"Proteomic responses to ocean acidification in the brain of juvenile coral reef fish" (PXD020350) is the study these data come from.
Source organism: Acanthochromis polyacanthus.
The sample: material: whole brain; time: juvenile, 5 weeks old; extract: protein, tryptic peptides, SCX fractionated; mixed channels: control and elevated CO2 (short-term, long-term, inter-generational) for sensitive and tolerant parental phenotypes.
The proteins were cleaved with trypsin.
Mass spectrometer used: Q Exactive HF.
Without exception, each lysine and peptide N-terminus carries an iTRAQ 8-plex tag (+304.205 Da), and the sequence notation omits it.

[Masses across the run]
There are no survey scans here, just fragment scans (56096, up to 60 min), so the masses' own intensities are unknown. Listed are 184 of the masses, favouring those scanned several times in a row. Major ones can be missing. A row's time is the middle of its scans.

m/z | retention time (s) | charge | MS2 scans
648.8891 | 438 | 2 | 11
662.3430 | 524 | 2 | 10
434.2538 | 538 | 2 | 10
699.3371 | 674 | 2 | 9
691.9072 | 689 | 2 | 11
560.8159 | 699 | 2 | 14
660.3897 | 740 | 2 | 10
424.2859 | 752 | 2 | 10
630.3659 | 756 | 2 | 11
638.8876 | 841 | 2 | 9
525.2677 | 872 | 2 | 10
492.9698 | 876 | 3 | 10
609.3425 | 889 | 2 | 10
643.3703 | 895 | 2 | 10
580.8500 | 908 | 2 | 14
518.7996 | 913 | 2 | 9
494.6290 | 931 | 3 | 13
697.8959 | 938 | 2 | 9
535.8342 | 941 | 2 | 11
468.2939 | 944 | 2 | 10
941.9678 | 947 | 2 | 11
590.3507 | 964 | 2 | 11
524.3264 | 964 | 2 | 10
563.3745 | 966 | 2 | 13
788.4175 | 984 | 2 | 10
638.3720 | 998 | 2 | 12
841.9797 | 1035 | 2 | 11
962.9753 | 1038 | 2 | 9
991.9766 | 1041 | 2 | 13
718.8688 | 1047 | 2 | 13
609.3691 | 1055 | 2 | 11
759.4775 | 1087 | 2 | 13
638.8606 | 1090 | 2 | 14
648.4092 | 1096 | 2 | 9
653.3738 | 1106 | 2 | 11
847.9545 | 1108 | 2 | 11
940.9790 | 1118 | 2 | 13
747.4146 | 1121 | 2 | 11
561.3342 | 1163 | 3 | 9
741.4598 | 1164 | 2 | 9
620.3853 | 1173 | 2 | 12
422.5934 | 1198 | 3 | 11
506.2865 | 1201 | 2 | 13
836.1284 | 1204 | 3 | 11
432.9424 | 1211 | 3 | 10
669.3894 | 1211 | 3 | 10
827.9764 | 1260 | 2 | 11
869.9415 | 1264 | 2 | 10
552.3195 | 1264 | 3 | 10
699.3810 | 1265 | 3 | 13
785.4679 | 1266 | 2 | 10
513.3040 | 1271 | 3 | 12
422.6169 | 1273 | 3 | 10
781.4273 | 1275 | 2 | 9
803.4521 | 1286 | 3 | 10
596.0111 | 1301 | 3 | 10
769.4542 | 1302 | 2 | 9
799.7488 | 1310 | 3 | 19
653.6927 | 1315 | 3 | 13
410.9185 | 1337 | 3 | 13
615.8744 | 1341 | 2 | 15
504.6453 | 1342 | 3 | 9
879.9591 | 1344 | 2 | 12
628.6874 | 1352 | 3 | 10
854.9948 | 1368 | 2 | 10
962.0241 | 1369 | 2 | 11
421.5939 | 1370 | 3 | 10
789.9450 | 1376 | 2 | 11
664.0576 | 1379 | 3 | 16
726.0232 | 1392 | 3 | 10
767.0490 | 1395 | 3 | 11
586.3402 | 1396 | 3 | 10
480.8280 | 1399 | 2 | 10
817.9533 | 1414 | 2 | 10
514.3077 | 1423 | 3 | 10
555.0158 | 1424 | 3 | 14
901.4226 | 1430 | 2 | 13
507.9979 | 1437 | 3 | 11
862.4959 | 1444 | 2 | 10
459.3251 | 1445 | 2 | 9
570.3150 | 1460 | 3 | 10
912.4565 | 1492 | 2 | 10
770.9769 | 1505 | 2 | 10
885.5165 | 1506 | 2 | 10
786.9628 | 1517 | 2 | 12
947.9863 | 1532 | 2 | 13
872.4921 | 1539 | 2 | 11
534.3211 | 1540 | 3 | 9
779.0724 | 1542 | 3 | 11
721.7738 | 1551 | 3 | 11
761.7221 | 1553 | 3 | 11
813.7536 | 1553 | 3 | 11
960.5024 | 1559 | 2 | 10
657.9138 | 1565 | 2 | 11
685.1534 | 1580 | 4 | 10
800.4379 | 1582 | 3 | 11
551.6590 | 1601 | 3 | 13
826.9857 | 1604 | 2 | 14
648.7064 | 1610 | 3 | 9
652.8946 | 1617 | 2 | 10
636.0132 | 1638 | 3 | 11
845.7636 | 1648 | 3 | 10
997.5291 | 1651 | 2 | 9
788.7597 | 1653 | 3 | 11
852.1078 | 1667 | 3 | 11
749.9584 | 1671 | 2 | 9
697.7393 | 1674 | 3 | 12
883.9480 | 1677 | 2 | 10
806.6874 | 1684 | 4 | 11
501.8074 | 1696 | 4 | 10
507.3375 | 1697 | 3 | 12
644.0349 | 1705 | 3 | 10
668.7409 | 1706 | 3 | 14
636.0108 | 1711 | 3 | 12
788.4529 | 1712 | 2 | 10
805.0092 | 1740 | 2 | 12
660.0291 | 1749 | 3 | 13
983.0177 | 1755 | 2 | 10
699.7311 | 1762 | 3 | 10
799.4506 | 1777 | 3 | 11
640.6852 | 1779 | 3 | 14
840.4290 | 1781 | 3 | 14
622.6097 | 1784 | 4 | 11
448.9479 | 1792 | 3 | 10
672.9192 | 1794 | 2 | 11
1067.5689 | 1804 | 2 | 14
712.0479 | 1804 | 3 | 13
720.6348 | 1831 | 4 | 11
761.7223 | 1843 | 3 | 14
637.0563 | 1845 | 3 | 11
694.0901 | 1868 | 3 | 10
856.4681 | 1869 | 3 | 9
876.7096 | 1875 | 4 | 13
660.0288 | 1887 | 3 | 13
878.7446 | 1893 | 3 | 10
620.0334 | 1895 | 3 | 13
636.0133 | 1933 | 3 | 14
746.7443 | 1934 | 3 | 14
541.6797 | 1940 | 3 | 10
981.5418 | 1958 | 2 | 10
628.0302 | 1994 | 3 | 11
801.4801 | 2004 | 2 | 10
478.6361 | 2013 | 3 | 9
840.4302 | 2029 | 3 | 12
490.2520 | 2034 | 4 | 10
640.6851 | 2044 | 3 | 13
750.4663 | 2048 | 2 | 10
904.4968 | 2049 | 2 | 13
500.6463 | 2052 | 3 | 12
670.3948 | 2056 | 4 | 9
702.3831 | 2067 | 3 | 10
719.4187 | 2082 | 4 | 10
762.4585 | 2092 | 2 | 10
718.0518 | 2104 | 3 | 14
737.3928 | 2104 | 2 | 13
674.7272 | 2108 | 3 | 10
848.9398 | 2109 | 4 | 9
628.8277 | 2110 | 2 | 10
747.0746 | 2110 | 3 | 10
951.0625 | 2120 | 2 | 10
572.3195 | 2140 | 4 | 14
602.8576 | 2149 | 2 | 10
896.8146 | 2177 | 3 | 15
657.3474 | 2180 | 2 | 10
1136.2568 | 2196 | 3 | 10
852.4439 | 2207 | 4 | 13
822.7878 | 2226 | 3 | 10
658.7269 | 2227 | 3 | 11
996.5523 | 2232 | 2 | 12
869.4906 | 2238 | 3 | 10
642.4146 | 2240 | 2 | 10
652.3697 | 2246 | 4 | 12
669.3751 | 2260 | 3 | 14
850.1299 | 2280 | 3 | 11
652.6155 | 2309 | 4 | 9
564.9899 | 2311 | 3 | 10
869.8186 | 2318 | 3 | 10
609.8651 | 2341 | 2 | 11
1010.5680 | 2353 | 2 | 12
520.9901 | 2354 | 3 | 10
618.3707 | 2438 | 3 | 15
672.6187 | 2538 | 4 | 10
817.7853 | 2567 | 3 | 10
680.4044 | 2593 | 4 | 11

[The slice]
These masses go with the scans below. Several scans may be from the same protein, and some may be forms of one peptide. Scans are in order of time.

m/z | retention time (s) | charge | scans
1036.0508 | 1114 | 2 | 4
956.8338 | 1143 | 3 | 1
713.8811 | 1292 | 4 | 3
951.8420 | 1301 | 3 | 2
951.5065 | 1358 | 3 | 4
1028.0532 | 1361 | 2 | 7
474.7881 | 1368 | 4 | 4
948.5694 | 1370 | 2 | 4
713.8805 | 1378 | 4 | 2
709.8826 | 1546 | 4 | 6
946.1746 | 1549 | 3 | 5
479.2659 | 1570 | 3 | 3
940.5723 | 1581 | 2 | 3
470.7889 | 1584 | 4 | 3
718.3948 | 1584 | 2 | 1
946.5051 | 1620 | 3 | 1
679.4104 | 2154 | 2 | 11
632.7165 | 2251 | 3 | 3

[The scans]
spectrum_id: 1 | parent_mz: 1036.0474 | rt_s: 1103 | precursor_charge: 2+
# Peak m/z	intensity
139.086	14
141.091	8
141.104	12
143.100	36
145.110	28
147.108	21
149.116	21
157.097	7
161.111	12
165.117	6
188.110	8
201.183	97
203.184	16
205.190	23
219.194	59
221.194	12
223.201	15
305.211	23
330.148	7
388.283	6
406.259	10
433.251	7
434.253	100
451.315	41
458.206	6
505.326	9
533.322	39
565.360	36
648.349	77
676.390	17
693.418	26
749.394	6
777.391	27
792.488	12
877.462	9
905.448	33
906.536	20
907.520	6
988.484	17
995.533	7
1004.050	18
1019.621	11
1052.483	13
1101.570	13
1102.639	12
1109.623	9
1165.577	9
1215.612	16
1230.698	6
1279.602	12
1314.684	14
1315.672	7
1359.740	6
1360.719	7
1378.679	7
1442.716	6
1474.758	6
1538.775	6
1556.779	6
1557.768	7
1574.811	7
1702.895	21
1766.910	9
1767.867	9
Candidate sequences:
- EVDEQM(+15.99)LNVQNK (99%)
Source protein: Tubulin beta chain (A0A3Q1GG69)
Fragment annotation: y1 at 451.32, y2 at 565.36, y3 at 693.42, y4 at 792.49, y5 at 906.54, y6 at 1019.62, y10 at 1538.78, b1 at 434.25, b2 at 533.32, b3 at 648.35, b4 at 777.39, b5 at 905.45, b6 at 1052.48, b7 at 1165.58, b8 at 1279.60, b9 at 1378.68, y3-NH3 at 676.39, b6-CH4SO at 988.48, b7-CH4SO at 1101.57, b8-CH4SO at 1215.61, b9-CH4SO at 1314.68, b11-CH4SO at 1556.78, a1 at 406.26, a2 at 505.33, a4 at 749.39, precursor-CH4SO^2 at 1004.05, cleaved tag at 305.21

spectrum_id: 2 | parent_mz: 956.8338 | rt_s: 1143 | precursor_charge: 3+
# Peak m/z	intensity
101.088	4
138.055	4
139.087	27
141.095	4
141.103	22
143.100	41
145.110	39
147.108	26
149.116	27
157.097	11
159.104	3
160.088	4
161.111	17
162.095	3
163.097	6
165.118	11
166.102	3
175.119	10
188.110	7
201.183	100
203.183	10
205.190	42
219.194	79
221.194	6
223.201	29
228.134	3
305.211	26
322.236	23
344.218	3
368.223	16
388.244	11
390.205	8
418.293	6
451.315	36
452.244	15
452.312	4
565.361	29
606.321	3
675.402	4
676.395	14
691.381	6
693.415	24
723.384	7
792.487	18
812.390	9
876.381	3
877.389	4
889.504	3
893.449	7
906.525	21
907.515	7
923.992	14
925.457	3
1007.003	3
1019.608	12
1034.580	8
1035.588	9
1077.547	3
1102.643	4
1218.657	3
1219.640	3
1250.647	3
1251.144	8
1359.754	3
Against scan 1, the neutral mass is about 797.40 Da heavier. The peaks in common include scan 1's y1, y2, y3, y4, y5 and y6.
Candidate sequences:
- M(+15.99)SMKEVDEQM(+15.99)LNVQNK (90%)
- M(+15.99)SM(+15.99)KEVDEQMLNVQNK (5%)
The fragments leave the site open.
Source protein: Tubulin beta chain (A0A3Q1GG69)
Fragment annotation (first sequence): y1 at 451.32, y2 at 565.36, y3 at 693.42, y4 at 792.49, y5 at 906.53, y6 at 1019.61, b1 at 452.24, b7^2 at 723.38, y3-H2O at 675.40, y3-NH3 at 676.40, y5-NH3 at 889.50, y7-CH4SO at 1102.64, y9-CH4SO at 1359.75, b3-CH4SO at 606.32, cleaved tag at 305.21

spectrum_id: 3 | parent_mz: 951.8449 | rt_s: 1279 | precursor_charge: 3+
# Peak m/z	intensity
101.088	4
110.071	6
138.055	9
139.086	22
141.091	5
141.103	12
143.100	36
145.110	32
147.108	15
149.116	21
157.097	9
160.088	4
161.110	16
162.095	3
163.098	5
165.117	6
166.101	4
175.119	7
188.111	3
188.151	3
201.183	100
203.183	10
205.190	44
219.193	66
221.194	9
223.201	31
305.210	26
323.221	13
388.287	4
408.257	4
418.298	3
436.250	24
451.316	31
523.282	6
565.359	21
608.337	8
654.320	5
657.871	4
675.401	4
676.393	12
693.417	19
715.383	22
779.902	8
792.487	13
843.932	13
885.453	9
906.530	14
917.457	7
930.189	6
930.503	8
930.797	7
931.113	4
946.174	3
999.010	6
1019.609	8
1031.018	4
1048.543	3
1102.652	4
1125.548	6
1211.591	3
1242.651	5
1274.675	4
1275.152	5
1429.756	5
Candidate sequences:
- MSMKEVDEQM(+15.99)LNVQNK at M+1 (99%)
Source protein: Tubulin beta chain (A0A3Q1GG69)
Fragment annotation: y1 at 451.32, y2 at 565.36, y3 at 693.42, y4 at 792.49, y5 at 906.53, y6 at 1019.61, b1 at 436.25, b2 at 523.28, b3 at 654.32, b5^2 at 608.34, b6^2 at 657.87, b7 at 1429.76, b7^2 at 715.38, b8^2 at 779.90, b9^2 at 843.93, b10^2 at 917.46, b12^2 at 1031.02, y3-NH3 at 676.39, y7-CH4SO at 1102.65, a1 at 408.26, cleaved tag at 305.21

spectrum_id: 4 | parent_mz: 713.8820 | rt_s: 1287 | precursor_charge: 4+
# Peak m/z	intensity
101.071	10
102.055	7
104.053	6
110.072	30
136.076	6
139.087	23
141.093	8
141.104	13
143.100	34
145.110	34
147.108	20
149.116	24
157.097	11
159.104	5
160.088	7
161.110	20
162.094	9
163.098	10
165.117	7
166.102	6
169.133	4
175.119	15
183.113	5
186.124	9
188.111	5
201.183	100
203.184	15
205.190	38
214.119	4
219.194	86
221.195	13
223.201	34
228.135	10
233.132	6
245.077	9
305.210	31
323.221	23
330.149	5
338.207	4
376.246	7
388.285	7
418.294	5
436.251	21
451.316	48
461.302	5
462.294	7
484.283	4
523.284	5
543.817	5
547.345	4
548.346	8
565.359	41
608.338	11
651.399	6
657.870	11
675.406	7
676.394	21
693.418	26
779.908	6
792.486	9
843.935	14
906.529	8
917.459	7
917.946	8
Against scan 2, this peptide measures about 15.98 Da lighter. Shared peaks include that scan's y1, y2, y3, y4 and y5.
Candidate sequences:
- MSMKEVDEQM(+15.99)LNVQNK (99%)
Source protein: Tubulin beta chain (A0A3Q1GG69)
Fragment annotation: y1 at 451.32, y2 at 565.36, y3 at 693.42, y4 at 792.49, y5 at 906.53, b1 at 436.25, b2 at 523.28, b4^2 at 543.82, b5^2 at 608.34, b6^2 at 657.87, b8^2 at 779.91, b9^2 at 843.94, b10^2 at 917.46, y2-H2O at 547.35, y3-H2O at 675.41, y3-NH3 at 676.39, immonium Q at 101.07, immonium E at 102.06, immonium M at 104.05, cleaved tag at 305.21

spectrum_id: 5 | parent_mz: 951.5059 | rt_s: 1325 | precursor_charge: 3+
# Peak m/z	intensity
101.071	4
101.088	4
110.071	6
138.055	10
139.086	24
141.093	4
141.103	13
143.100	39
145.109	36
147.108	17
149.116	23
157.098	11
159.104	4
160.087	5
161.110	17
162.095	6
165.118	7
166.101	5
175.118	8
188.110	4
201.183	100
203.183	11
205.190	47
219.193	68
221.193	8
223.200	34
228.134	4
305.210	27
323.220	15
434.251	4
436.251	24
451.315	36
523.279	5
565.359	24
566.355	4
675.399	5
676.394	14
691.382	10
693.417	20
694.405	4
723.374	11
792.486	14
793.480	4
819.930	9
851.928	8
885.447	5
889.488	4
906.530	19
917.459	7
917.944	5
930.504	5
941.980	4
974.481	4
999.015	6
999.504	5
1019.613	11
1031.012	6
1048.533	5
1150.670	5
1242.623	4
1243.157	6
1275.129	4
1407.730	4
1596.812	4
Same neutral mass as scan 4, at another charge. A modification may sit on another residue here, which would move the fragments between the two sites. The peaks in common include scan 4's b1, b2, b10^2, y1, y2, y3, y4 and y5.
Candidate sequences:
- MSM(+15.99)KEVDEQMLNVQNK (98%)
Source protein: Tubulin beta chain (A0A3Q1GG69)
Fragment annotation: y1 at 451.32, y2 at 565.36, y3 at 693.42, y4 at 792.49, y5 at 906.53, y6 at 1019.61, y9 at 1407.73, b1 at 436.25, b2 at 523.28, b7^2 at 723.37, b9^2 at 851.93, b10^2 at 917.46, b12^2 at 1031.01, y3-NH3 at 676.39, y5-NH3 at 889.49, immonium Q at 101.07, cleaved tag at 305.21

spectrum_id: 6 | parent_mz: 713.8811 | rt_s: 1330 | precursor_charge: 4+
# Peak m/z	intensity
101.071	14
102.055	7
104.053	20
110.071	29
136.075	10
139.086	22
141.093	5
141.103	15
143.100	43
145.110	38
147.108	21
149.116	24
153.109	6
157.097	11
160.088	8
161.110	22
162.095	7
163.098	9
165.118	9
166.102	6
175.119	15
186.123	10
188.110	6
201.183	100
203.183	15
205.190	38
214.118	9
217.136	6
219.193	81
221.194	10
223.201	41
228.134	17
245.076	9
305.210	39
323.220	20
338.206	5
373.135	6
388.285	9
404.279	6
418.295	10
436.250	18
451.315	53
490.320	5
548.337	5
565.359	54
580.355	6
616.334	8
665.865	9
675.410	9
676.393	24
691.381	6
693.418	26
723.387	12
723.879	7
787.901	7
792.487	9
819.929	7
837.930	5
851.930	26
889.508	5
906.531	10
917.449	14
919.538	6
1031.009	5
Same neutral mass as scan 5, in a different charge state and at about the same time. Shared peaks include scan 5's b9^2, b10^2, b12^2, y1, y2, y3, y4 and y5.
Candidate sequences:
- MSM(+15.99)KEVDEQMLNVQNK (90%)
- M(+15.99)SMKEVDEQMLNVQNK (5%)
The fragments leave the site open.
Source protein: Tubulin beta chain (A0A3Q1GG69)
Fragment annotation (first sequence): y1 at 451.32, y2 at 565.36, y3 at 693.42, y4 at 792.49, y5 at 906.53, b1 at 436.25, b5^2 at 616.33, b6^2 at 665.87, b7^2 at 723.39, b8^2 at 787.90, b9^2 at 851.93, b10^2 at 917.45, b12^2 at 1031.01, y2-NH3 at 548.34, y3-H2O at 675.41, y3-NH3 at 676.39, y5-NH3 at 889.51, int(DEQ) at 373.14, immonium Q at 101.07, immonium E at 102.06, immonium M at 104.05, cleaved tag at 305.21

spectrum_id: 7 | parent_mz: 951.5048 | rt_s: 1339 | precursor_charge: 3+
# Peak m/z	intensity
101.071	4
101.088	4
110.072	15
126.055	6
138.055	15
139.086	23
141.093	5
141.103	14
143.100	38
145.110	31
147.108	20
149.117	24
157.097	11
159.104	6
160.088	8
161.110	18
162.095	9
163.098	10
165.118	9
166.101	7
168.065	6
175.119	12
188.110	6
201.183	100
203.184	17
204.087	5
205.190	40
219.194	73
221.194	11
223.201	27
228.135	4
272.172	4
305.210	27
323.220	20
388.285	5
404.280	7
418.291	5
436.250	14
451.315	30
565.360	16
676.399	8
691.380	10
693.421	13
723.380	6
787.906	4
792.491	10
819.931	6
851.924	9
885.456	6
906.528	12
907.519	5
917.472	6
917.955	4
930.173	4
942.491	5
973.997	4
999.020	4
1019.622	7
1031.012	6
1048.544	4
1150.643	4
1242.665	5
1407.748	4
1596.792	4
The same neutral mass as scan 6, in a different charge state and at about the same time. The peaks in common include scan 6's b8^2, b9^2, b12^2, y1, y2, y3, y4 and y5.
Candidate sequences:
- MSM(+15.99)KEVDEQMLNVQNK (85%)
- M(+15.99)SMKEVDEQMLNVQNK (15%)
The fragments leave the site open.
Source protein: Tubulin beta chain (A0A3Q1GG69)
Fragment annotation (first sequence): y1 at 451.32, y2 at 565.36, y3 at 693.42, y4 at 792.49, y5 at 906.53, y6 at 1019.62, y7 at 1150.64, y9 at 1407.75, b1 at 436.25, b7^2 at 723.38, b8^2 at 787.91, b9^2 at 851.92, b10^2 at 917.47, b11^2 at 974.00, b12^2 at 1031.01, y3-NH3 at 676.40, precursor-CH4SO^3 at 930.17, immonium Q at 101.07, cleaved tag at 305.21

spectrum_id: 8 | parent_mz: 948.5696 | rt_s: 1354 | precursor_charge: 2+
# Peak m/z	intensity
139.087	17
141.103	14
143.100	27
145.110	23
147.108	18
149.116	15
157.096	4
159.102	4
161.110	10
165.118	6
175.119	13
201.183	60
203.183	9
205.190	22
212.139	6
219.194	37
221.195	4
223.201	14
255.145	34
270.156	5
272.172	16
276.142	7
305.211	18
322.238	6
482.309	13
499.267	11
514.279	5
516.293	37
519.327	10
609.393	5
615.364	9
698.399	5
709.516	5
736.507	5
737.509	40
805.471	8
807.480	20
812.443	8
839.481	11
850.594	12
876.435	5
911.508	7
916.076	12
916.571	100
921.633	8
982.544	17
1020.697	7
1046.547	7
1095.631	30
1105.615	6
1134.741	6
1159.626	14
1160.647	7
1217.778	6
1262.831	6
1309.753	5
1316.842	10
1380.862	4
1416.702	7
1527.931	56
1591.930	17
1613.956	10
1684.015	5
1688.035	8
Candidate sequences:
- KLAVNM(+15.99)VPFPR (99%)
Source protein: Tubulin beta chain (A0A3Q1GG69)
Fragment annotation: y1 at 175.12, y2 at 272.17, y4 at 516.29, y5 at 615.36, y7 at 876.44, y9 at 1046.55, y10 at 1159.63, b1 at 737.51, b2 at 850.59, b3 at 921.63, b4 at 1020.70, b5 at 1134.74, b7 at 1380.86, y2-NH3 at 255.15, y4-NH3 at 499.27, y6-CH4SO at 698.40, y7-CH4SO at 812.44, y8-CH4SO at 911.51, y9-CH4SO at 982.54, y10-CH4SO at 1095.63, b6-CH4SO at 1217.78, b7-CH4SO at 1316.84, a1 at 709.52, precursor-CH4SO^2 at 916.57, cleaved tag at 305.21

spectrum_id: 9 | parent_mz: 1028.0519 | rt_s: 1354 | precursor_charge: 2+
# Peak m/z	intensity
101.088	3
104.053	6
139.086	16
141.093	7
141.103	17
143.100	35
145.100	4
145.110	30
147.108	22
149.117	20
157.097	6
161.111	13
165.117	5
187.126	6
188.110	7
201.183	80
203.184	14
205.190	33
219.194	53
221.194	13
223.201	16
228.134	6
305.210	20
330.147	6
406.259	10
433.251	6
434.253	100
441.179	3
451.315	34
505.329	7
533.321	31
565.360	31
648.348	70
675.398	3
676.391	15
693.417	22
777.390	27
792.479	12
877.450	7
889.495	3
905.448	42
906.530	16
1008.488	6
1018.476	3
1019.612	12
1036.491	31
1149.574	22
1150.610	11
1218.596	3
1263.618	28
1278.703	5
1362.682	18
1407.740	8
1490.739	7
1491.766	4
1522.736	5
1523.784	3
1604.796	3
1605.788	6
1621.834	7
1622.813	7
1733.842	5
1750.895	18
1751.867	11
Against scan 1, this peptide measures about 15.99 Da lighter. Shared peaks include that scan's b4, b5, y1, y2, y3, y4, y5 and y6. Shifted by that mass: that scan's b6 to 1036.49, b7 to 1149.57, b8 to 1263.62, b9 to 1362.68.
Candidate sequences:
- EVDEQMLNVQNK (99%)
Source protein: Tubulin beta chain (A0A3Q1GG69)
Fragment annotation: y1 at 451.32, y2 at 565.36, y3 at 693.42, y4 at 792.48, y5 at 906.53, y6 at 1019.61, y8 at 1278.70, y9 at 1407.74, y11 at 1621.83, b1 at 434.25, b2 at 533.32, b3 at 648.35, b4 at 777.39, b5 at 905.45, b6 at 1036.49, b7 at 1149.57, b8 at 1263.62, b9 at 1362.68, b10 at 1490.74, b11 at 1604.80, y3-NH3 at 676.39, y5-NH3 at 889.50, b6-H2O at 1018.48, a1 at 406.26, a2 at 505.33, a5 at 877.45, a6 at 1008.49, int(LN) at 228.13, immonium M at 104.05, cleaved tag at 305.21

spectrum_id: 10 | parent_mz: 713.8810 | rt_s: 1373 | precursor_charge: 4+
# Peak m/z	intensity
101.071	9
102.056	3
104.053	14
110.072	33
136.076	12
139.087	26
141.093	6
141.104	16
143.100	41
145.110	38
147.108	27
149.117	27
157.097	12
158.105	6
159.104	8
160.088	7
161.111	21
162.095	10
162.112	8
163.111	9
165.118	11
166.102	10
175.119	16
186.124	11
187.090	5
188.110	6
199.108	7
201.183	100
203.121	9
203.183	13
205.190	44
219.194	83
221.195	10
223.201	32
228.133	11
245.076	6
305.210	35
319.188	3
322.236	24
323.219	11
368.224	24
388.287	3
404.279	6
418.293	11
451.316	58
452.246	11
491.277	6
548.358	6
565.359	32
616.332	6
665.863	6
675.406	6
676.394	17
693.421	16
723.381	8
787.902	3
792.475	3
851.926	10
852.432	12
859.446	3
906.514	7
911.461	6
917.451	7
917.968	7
Same precursor as scan 6. A modification may sit on another residue here, which would move the fragments between the two sites. Recurring here: scan 6's b8^2, b9^2, b10^2, y1, y2, y3, y4 and y5.
Candidate sequences:
- M(+15.99)SMKEVDEQMLNVQNK (95%)
Source protein: Tubulin beta chain (A0A3Q1GG69)
Fragment annotation: y1 at 451.32, y2 at 565.36, y3 at 693.42, y4 at 792.48, y5 at 906.51, b1 at 452.25, b5^2 at 616.33, b6^2 at 665.86, b7^2 at 723.38, b8^2 at 787.90, b9^2 at 851.93, b10^2 at 917.45, y3-H2O at 675.41, y3-NH3 at 676.39, immonium Q at 101.07, immonium E at 102.06, immonium M at 104.05, cleaved tag at 305.21, b9^2 iso1 at 852.43

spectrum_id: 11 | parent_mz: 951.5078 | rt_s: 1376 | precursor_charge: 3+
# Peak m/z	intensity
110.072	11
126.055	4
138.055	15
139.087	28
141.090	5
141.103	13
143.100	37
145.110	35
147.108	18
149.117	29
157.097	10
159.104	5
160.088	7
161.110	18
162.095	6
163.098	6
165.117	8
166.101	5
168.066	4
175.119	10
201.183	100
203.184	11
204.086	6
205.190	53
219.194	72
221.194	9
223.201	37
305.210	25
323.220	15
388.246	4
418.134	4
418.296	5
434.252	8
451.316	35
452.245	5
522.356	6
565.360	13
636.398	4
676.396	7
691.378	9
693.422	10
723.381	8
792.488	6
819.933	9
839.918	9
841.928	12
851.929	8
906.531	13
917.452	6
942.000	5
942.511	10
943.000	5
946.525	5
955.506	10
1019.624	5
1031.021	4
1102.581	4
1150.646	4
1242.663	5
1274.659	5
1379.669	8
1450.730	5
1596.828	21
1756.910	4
Same neutral mass as scan 4, in a different charge state. A modification may sit on another residue here, which would move the fragments between the two sites. The peaks in common include scan 4's b10^2, y1, y2, y3, y4 and y5.
Candidate sequences:
- M(+15.99)SMKEVDEQMLNVQNK (85%)
- MSM(+15.99)KEVDEQMLNVQNK (5%)
The fragments leave the site open.
Source protein: Tubulin beta chain (A0A3Q1GG69)
Fragment annotation (first sequence): y1 at 451.32, y2 at 565.36, y3 at 693.42, y4 at 792.49, y5 at 906.53, y6 at 1019.62, y7 at 1150.65, b1 at 452.25, b7^2 at 723.38, b9^2 at 851.93, b10^2 at 917.45, b12^2 at 1031.02, y3-NH3 at 676.40, cleaved tag at 305.21

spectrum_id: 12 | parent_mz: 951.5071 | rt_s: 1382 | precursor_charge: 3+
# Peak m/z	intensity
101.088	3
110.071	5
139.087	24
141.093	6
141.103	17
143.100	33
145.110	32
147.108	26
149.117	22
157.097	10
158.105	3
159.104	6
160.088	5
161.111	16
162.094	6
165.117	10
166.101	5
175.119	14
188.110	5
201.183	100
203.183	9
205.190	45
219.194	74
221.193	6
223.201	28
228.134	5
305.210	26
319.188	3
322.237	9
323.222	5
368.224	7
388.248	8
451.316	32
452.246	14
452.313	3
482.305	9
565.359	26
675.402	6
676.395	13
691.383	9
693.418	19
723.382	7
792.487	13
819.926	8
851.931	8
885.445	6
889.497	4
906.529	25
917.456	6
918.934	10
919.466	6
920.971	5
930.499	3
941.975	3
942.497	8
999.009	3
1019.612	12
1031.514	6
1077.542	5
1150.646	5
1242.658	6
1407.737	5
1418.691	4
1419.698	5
The same neutral mass as scan 4, in a different charge state, but 2 min later. A modification may sit on another residue here, which would move the fragments between the two sites. Shared peaks include scan 4's b10^2, y1, y2, y3, y4 and y5.
Candidate sequences:
- M(+15.99)SMKEVDEQMLNVQNK (95%)
Source protein: Tubulin beta chain (A0A3Q1GG69)
Fragment annotation: y1 at 451.32, y2 at 565.36, y3 at 693.42, y4 at 792.49, y5 at 906.53, y6 at 1019.61, y7 at 1150.65, b1 at 452.25, b7^2 at 723.38, b9^2 at 851.93, b10^2 at 917.46, y3-NH3 at 676.40, y5-NH3 at 889.50, cleaved tag at 305.21

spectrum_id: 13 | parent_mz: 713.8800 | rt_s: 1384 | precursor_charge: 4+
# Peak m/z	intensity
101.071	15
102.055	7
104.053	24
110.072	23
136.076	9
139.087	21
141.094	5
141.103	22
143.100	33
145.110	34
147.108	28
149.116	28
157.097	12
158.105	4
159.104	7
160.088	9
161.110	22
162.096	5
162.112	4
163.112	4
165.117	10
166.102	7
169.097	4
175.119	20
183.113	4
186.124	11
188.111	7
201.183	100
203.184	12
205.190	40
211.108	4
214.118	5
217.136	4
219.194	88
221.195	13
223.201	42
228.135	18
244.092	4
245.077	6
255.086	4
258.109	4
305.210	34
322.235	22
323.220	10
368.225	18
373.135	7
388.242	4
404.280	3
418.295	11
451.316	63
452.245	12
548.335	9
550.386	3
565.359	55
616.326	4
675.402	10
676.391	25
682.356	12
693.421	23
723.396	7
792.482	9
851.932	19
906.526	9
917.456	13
The same neutral mass as scan 7, in a different charge state. A modification may sit on another residue here, which would move the fragments between the two sites. Recurring here: scan 7's b9^2, b10^2, y1, y2, y3, y4 and y5.
Candidate sequences:
- M(+15.99)SMKEVDEQMLNVQNK (95%)
Source protein: Tubulin beta chain (A0A3Q1GG69)
Fragment annotation: y1 at 451.32, y2 at 565.36, y3 at 693.42, y4 at 792.48, y5 at 906.53, b1 at 452.25, b5^2 at 616.33, b9^2 at 851.93, b10^2 at 917.46, y2-NH3 at 548.34, y3-H2O at 675.40, y3-NH3 at 676.39, int(DEQ) at 373.14, immonium Q at 101.07, immonium E at 102.06, immonium M at 104.05, cleaved tag at 305.21

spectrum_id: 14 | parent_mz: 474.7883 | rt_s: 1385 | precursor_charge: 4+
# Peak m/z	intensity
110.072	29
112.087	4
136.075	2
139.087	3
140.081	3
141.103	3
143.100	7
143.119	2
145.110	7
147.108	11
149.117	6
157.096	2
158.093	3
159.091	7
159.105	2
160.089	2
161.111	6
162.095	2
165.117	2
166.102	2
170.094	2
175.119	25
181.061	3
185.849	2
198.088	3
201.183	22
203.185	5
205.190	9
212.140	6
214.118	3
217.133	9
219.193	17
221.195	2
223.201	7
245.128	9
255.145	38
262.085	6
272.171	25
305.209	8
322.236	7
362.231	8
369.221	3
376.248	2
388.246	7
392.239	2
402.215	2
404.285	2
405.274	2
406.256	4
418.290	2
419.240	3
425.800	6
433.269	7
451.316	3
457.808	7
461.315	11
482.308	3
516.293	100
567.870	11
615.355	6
The same neutral mass as scan 8, in a different charge state. The peaks in common include that scan's y1, y2, y4 and y5.
Candidate sequences:
- KLAVNM(+15.99)VPFPR (99%)
Source protein: Tubulin beta chain (A0A3Q1GG69)
Fragment annotation: y1 at 175.12, y2 at 272.17, y3 at 419.24, y4 at 516.29, y5 at 615.36, b2^2 at 425.80, b3^2 at 461.32, b5^2 at 567.87, y1-NH3 at 158.09, y2-NH3 at 255.15, y3-NH3 at 402.22, int(VN) at 214.12, int(PF-CO) at 217.13, int(PF) at 245.13, int(NM(+15.99)) at 262.09, immonium R-NH3 at 112.09, cleaved tag at 305.21

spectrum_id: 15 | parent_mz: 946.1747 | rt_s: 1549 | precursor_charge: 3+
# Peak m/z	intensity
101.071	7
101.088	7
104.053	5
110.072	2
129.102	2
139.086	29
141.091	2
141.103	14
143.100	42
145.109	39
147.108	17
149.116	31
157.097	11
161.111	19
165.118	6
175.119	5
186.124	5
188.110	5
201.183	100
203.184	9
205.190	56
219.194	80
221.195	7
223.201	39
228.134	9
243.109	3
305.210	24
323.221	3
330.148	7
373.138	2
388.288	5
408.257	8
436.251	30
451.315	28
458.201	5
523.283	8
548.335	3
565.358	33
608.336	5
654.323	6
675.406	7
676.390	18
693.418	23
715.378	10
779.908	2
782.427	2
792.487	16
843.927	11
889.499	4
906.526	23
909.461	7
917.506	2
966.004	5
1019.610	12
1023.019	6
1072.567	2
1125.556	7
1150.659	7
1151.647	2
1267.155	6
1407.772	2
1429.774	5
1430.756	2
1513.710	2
Against scan 13, this peptide measures about 15.99 Da lighter. The peaks in common include scan 13's y1, y2, y3, y4 and y5. Shifted by that mass, divided by the ion's charge: that scan's b1 to 436.25, b5^2 to 608.34, b9^2 to 843.93, b10^2 to 909.46.
Candidate sequences:
- MSMKEVDEQMLNVQNK (99%)
Source protein: Tubulin beta chain (A0A3Q1GG69)
Fragment annotation: y1 at 451.32, y2 at 565.36, y3 at 693.42, y4 at 792.49, y5 at 906.53, y6 at 1019.61, y7 at 1150.66, y9 at 1407.77, b1 at 436.25, b2 at 523.28, b3 at 654.32, b5^2 at 608.34, b7 at 1429.77, b7^2 at 715.38, b8^2 at 779.91, b9^2 at 843.93, b10^2 at 909.46, b11^2 at 966.00, b12^2 at 1023.02, b13^2 at 1072.57, y2-NH3 at 548.34, y3-H2O at 675.41, y3-NH3 at 676.39, y5-NH3 at 889.50, a1 at 408.26, immonium Q at 101.07, immonium M at 104.05, cleaved tag at 305.21

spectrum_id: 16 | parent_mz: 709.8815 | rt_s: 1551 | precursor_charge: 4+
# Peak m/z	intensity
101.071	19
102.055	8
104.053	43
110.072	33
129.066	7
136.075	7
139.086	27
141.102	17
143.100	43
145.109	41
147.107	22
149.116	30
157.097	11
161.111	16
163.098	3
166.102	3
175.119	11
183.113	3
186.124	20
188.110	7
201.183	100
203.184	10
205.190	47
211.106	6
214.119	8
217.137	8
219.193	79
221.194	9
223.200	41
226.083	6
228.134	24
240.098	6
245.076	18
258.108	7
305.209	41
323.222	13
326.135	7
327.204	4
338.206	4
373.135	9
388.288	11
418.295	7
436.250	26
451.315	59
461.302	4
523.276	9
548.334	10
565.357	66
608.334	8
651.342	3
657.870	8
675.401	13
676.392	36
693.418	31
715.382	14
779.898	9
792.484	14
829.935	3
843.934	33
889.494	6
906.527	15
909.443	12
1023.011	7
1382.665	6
The same neutral mass as scan 15, at another charge and at about the same time. Recurring here: that scan's b9^2, b10^2, b12^2, y1, y2, y3, y4 and y5.
Candidate sequences:
- MSMKEVDEQMLNVQNK (99%)
Source protein: Tubulin beta chain (A0A3Q1GG69)
Fragment annotation: y1 at 451.32, y2 at 565.36, y3 at 693.42, y4 at 792.48, y5 at 906.53, b1 at 436.25, b2 at 523.28, b5^2 at 608.33, b6^2 at 657.87, b7^2 at 715.38, b8^2 at 779.90, b9^2 at 843.93, b10^2 at 909.44, b12^2 at 1023.01, y2-NH3 at 548.33, y3-H2O at 675.40, y3-NH3 at 676.39, y5-NH3 at 889.49, int(DEQ) at 373.14, immonium Q at 101.07, immonium E at 102.06, immonium M at 104.05, cleaved tag at 305.21

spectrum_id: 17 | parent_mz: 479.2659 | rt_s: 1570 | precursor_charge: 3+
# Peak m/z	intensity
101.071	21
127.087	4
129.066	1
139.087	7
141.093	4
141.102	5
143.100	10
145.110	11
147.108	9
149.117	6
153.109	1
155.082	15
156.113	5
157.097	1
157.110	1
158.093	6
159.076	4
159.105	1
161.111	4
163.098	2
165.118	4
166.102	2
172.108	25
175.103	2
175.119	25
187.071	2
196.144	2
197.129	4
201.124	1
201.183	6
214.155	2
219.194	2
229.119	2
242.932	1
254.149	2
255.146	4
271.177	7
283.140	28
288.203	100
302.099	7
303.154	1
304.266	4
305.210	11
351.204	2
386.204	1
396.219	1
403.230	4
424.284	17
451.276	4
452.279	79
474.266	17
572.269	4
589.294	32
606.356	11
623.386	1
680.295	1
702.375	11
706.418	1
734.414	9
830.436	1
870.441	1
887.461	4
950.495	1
Candidate sequences:
- FPGQLN(+0.98)ADLR (99%)
Source protein: Tubulin beta chain (A0A3Q1GG69)
Fragment annotation: y1 at 175.12, y2 at 288.20, y3 at 403.23, y4 at 474.27, y5 at 589.29, y6 at 702.38, y7 at 830.44, y8 at 887.46, b1 at 452.28, b3 at 606.36, b4 at 734.41, y1-H2O at 157.11, y1-NH3 at 158.09, y2-NH3 at 271.18, y3-NH3 at 386.20, y5-NH3 at 572.27, a1 at 424.28, a4 at 706.42, int(PG-CO) at 127.09, int(PG) at 155.08, int(N(+0.98)A-CO) at 159.08, int(N(+0.98)A) at 187.07, int(LN(+0.98)-CO) at 201.12, int(LN(+0.98)) at 229.12, int(PGQ) at 283.14, int(N(+0.98)AD) at 302.10, immonium Q at 101.07

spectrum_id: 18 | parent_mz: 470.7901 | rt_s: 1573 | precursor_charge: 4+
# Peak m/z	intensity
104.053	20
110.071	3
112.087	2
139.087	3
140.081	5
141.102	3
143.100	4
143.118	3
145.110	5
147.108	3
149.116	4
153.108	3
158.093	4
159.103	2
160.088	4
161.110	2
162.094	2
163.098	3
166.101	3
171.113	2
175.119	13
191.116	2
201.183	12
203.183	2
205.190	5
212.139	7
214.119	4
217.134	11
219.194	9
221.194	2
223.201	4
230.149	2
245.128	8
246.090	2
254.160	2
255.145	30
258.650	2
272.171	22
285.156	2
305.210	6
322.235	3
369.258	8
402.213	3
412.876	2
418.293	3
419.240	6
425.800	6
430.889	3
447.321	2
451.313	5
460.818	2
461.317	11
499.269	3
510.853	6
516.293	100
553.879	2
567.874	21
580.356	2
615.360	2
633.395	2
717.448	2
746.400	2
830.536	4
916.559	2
Relative to scan 14, this peptide measures about 15.99 Da lighter. The peaks in common include scan 14's b2^2, b3^2, b5^2, y1, y2, y3, y4 and y5.
Candidate sequences:
- KLAVNMVPFPR (99%)
Source protein: Tubulin beta chain (A0A3Q1GG69)
Fragment annotation: y1 at 175.12, y2 at 272.17, y3 at 419.24, y4 at 516.29, y4^2 at 258.65, y5 at 615.36, y6 at 746.40, b1^2 at 369.26, b2^2 at 425.80, b3^2 at 461.32, b4^2 at 510.85, b5^2 at 567.87, b6^2 at 633.40, y1-NH3 at 158.09, y2-H2O at 254.16, y2-NH3 at 255.15, y3-NH3 at 402.21, y4-NH3 at 499.27, int(AV-CO) at 143.12, int(AV) at 171.11, int(VN) at 214.12, int(PF-CO) at 217.13, int(PF) at 245.13, int(NM) at 246.09, int(AVN) at 285.16, immonium M at 104.05, immonium R-NH3 at 112.09, cleaved tag at 305.21

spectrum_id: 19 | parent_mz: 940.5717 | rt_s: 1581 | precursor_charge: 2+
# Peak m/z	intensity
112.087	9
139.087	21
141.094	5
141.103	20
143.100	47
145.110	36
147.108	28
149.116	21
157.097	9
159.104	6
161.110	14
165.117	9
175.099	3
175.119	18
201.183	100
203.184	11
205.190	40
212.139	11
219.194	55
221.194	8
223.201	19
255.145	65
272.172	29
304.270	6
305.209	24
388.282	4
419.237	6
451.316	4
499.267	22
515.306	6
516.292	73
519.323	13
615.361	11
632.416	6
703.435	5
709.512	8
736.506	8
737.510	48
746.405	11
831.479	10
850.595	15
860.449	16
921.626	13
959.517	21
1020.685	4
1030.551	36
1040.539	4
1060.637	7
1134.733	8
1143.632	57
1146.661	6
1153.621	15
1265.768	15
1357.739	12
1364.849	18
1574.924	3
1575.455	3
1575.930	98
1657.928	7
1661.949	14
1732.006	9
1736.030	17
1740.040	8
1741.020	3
The same neutral mass as scan 18, at another charge and at about the same time. Shared peaks include scan 18's y1, y2, y3, y4, y5 and y6.
Candidate sequences:
- KLAVNMVPFPR (99%)
Source protein: Tubulin beta chain (A0A3Q1GG69)
Fragment annotation: y1 at 175.12, y2 at 272.17, y3 at 419.24, y4 at 516.29, y5 at 615.36, y6 at 746.41, y7 at 860.45, y8 at 959.52, y9 at 1030.55, y10 at 1143.63, b1 at 737.51, b2 at 850.60, b3 at 921.63, b4 at 1020.69, b5 at 1134.73, b6 at 1265.77, b7 at 1364.85, y2-NH3 at 255.15, y4-NH3 at 499.27, a1 at 709.51, immonium R-NH3 at 112.09, cleaved tag at 305.21

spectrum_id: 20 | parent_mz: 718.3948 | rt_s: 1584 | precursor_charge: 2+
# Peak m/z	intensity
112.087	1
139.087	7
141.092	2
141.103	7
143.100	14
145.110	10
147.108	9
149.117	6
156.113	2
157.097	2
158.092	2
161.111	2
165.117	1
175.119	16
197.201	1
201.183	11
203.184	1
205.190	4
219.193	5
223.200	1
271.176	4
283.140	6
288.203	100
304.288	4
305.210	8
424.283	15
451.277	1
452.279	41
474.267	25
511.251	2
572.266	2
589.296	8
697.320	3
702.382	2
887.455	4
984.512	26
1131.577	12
The same neutral mass as scan 17, in a different charge state and at about the same time. The peaks in common include scan 17's b1, y1, y2, y4, y5, y6 and y8.
Candidate sequences:
- FPGQLN(+0.98)ADLR (99%)
Source protein: Tubulin beta chain (A0A3Q1GG69)
Fragment annotation: y1 at 175.12, y2 at 288.20, y4 at 474.27, y5 at 589.30, y6 at 702.38, y8 at 887.46, y9 at 984.51, b1 at 452.28, y1-NH3 at 158.09, y2-NH3 at 271.18, y5-NH3 at 572.27, b8-NH3 at 1131.58, a1 at 424.28, int(PGQ) at 283.14, int(PGQLN(+0.98)) at 511.25, immonium R-NH3 at 112.09

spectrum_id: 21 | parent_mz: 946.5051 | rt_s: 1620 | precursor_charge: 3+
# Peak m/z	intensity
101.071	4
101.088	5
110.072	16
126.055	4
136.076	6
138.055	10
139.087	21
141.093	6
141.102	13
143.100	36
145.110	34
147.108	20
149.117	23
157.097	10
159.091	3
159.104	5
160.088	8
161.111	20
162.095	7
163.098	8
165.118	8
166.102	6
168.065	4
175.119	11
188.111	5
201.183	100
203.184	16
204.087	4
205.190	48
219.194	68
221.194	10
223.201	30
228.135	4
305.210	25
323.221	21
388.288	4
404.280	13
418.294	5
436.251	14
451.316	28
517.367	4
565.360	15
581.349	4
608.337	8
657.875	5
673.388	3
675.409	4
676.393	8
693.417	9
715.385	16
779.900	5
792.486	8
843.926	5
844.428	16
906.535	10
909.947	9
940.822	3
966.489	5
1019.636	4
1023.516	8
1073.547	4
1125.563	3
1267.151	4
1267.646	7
Compared with scan 15, this peptide measures about 0.99 Da heavier. Shared peaks include that scan's b5^2, b7^2, b8^2, y1, y2, y3, y4 and y5. Moved by the same mass, divided by the ion's charge: scan 15's b9^2 to 844.43, b10^2 to 909.95, b11^2 to 966.49, b12^2 to 1023.52.
Candidate sequences:
- MSMKEVDEQ(+0.98)MLNVQNK (95%)
Source protein: Tubulin beta chain (A0A3Q1GG69)
Fragment annotation: y1 at 451.32, y2 at 565.36, y3 at 693.42, y4 at 792.49, y5 at 906.54, b1 at 436.25, b5^2 at 608.34, b6^2 at 657.88, b7^2 at 715.39, b8^2 at 779.90, b9^2 at 844.43, b10^2 at 909.95, b11^2 at 966.49, b12^2 at 1023.52, y3-H2O at 675.41, y3-NH3 at 676.39, precursor-NH3^3 at 940.82, immonium Q at 101.07, cleaved tag at 305.21

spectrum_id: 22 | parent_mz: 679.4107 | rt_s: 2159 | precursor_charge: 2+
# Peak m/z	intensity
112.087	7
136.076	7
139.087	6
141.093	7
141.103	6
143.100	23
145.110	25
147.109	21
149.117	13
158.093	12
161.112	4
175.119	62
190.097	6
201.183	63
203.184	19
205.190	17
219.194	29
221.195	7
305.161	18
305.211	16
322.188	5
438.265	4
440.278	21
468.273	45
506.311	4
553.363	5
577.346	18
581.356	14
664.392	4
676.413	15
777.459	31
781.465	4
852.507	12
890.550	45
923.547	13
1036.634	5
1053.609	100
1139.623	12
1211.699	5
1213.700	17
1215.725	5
Candidate sequences:
- YLTVAAIFR (99%)
Source protein: Tubulin beta chain (A0A3Q1GG69)
Fragment annotation: y1 at 175.12, y2 at 322.19, y4 at 506.31, y5 at 577.35, y6 at 676.41, y7 at 777.46, y8 at 890.55, b1 at 468.27, b2 at 581.36, b4 at 781.47, b5 at 852.51, b6 at 923.55, b7 at 1036.63, y1-NH3 at 158.09, y2-NH3 at 305.16, b3-H2O at 664.39, a1 at 440.28, a2 at 553.36, immonium R-NH3 at 112.09, immonium Y at 136.08, cleaved tag at 305.21

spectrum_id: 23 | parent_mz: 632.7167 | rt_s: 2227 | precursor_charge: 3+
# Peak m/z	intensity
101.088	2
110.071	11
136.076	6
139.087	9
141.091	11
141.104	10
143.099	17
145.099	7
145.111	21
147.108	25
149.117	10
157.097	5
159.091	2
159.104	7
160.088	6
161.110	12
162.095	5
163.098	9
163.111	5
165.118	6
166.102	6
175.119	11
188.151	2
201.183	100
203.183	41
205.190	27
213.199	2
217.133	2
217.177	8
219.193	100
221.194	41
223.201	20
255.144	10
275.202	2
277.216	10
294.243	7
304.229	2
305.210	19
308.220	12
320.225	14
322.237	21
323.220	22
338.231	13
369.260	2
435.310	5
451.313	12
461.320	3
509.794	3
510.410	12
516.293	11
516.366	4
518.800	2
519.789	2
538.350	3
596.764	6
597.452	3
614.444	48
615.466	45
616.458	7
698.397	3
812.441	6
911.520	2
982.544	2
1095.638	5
Same neutral mass as scan 14, in a different charge state, but 14 min later. Recurring here: that scan's b3^2, y1 and y4.
Candidate sequences:
- KLAVNM(+15.99)VPFPR (90%)
Source protein: Tubulin beta chain (A0A3Q1GG69)
Fragment annotation: y1 at 175.12, y4 at 516.29, b1^2 at 369.26, b3^2 at 461.32, y2-NH3 at 255.14, y6-CH4SO at 698.40, y7-CH4SO at 812.44, y9-CH4SO at 982.54, y10-CH4SO at 1095.64

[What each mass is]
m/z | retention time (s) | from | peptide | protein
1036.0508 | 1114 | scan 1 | EVDEQM(+15.99)LNVQNK | Tubulin beta chain (A0A3Q1GG69)
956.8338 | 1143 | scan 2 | M(+15.99)SMKEVDEQM(+15.99)LNVQNK (site uncertain) | Tubulin beta chain (A0A3Q1GG69)
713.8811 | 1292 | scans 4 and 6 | MSMKEVDEQM(+15.99)LNVQNK | Tubulin beta chain (A0A3Q1GG69)
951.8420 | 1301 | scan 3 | MSMKEVDEQM(+15.99)LNVQNK at M+1 | Tubulin beta chain (A0A3Q1GG69)
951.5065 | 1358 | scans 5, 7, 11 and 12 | MSM(+15.99)KEVDEQMLNVQNK | Tubulin beta chain (A0A3Q1GG69)
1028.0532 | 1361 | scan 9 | EVDEQMLNVQNK | Tubulin beta chain (A0A3Q1GG69)
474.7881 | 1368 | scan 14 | KLAVNM(+15.99)VPFPR | Tubulin beta chain (A0A3Q1GG69)
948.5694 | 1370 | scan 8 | KLAVNM(+15.99)VPFPR | Tubulin beta chain (A0A3Q1GG69)
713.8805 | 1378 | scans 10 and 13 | M(+15.99)SMKEVDEQMLNVQNK | Tubulin beta chain (A0A3Q1GG69)
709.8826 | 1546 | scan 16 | MSMKEVDEQMLNVQNK | Tubulin beta chain (A0A3Q1GG69)
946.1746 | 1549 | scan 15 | MSMKEVDEQMLNVQNK | Tubulin beta chain (A0A3Q1GG69)
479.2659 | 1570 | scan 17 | FPGQLN(+0.98)ADLR | Tubulin beta chain (A0A3Q1GG69)
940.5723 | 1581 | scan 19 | KLAVNMVPFPR | Tubulin beta chain (A0A3Q1GG69)
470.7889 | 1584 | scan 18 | KLAVNMVPFPR | Tubulin beta chain (A0A3Q1GG69)
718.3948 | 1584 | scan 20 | FPGQLN(+0.98)ADLR | Tubulin beta chain (A0A3Q1GG69)
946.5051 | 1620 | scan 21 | MSMKEVDEQ(+0.98)MLNVQNK | Tubulin beta chain (A0A3Q1GG69)
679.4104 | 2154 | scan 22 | YLTVAAIFR | Tubulin beta chain (A0A3Q1GG69)
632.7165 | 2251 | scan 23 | KLAVNM(+15.99)VPFPR | Tubulin beta chain (A0A3Q1GG69)

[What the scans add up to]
- Scans 1, 2, 3, 4, 5, 6, 7, 8, 9, 10, 11, 12, 13, 14, 15, 16, 17, 18, 19, 20, 21, 22 and 23: 5 peptides of Tubulin beta chain (A0A3Q1GG69). These scans cover residues 242-262, 310-318 and 321-336 of its 445 residues.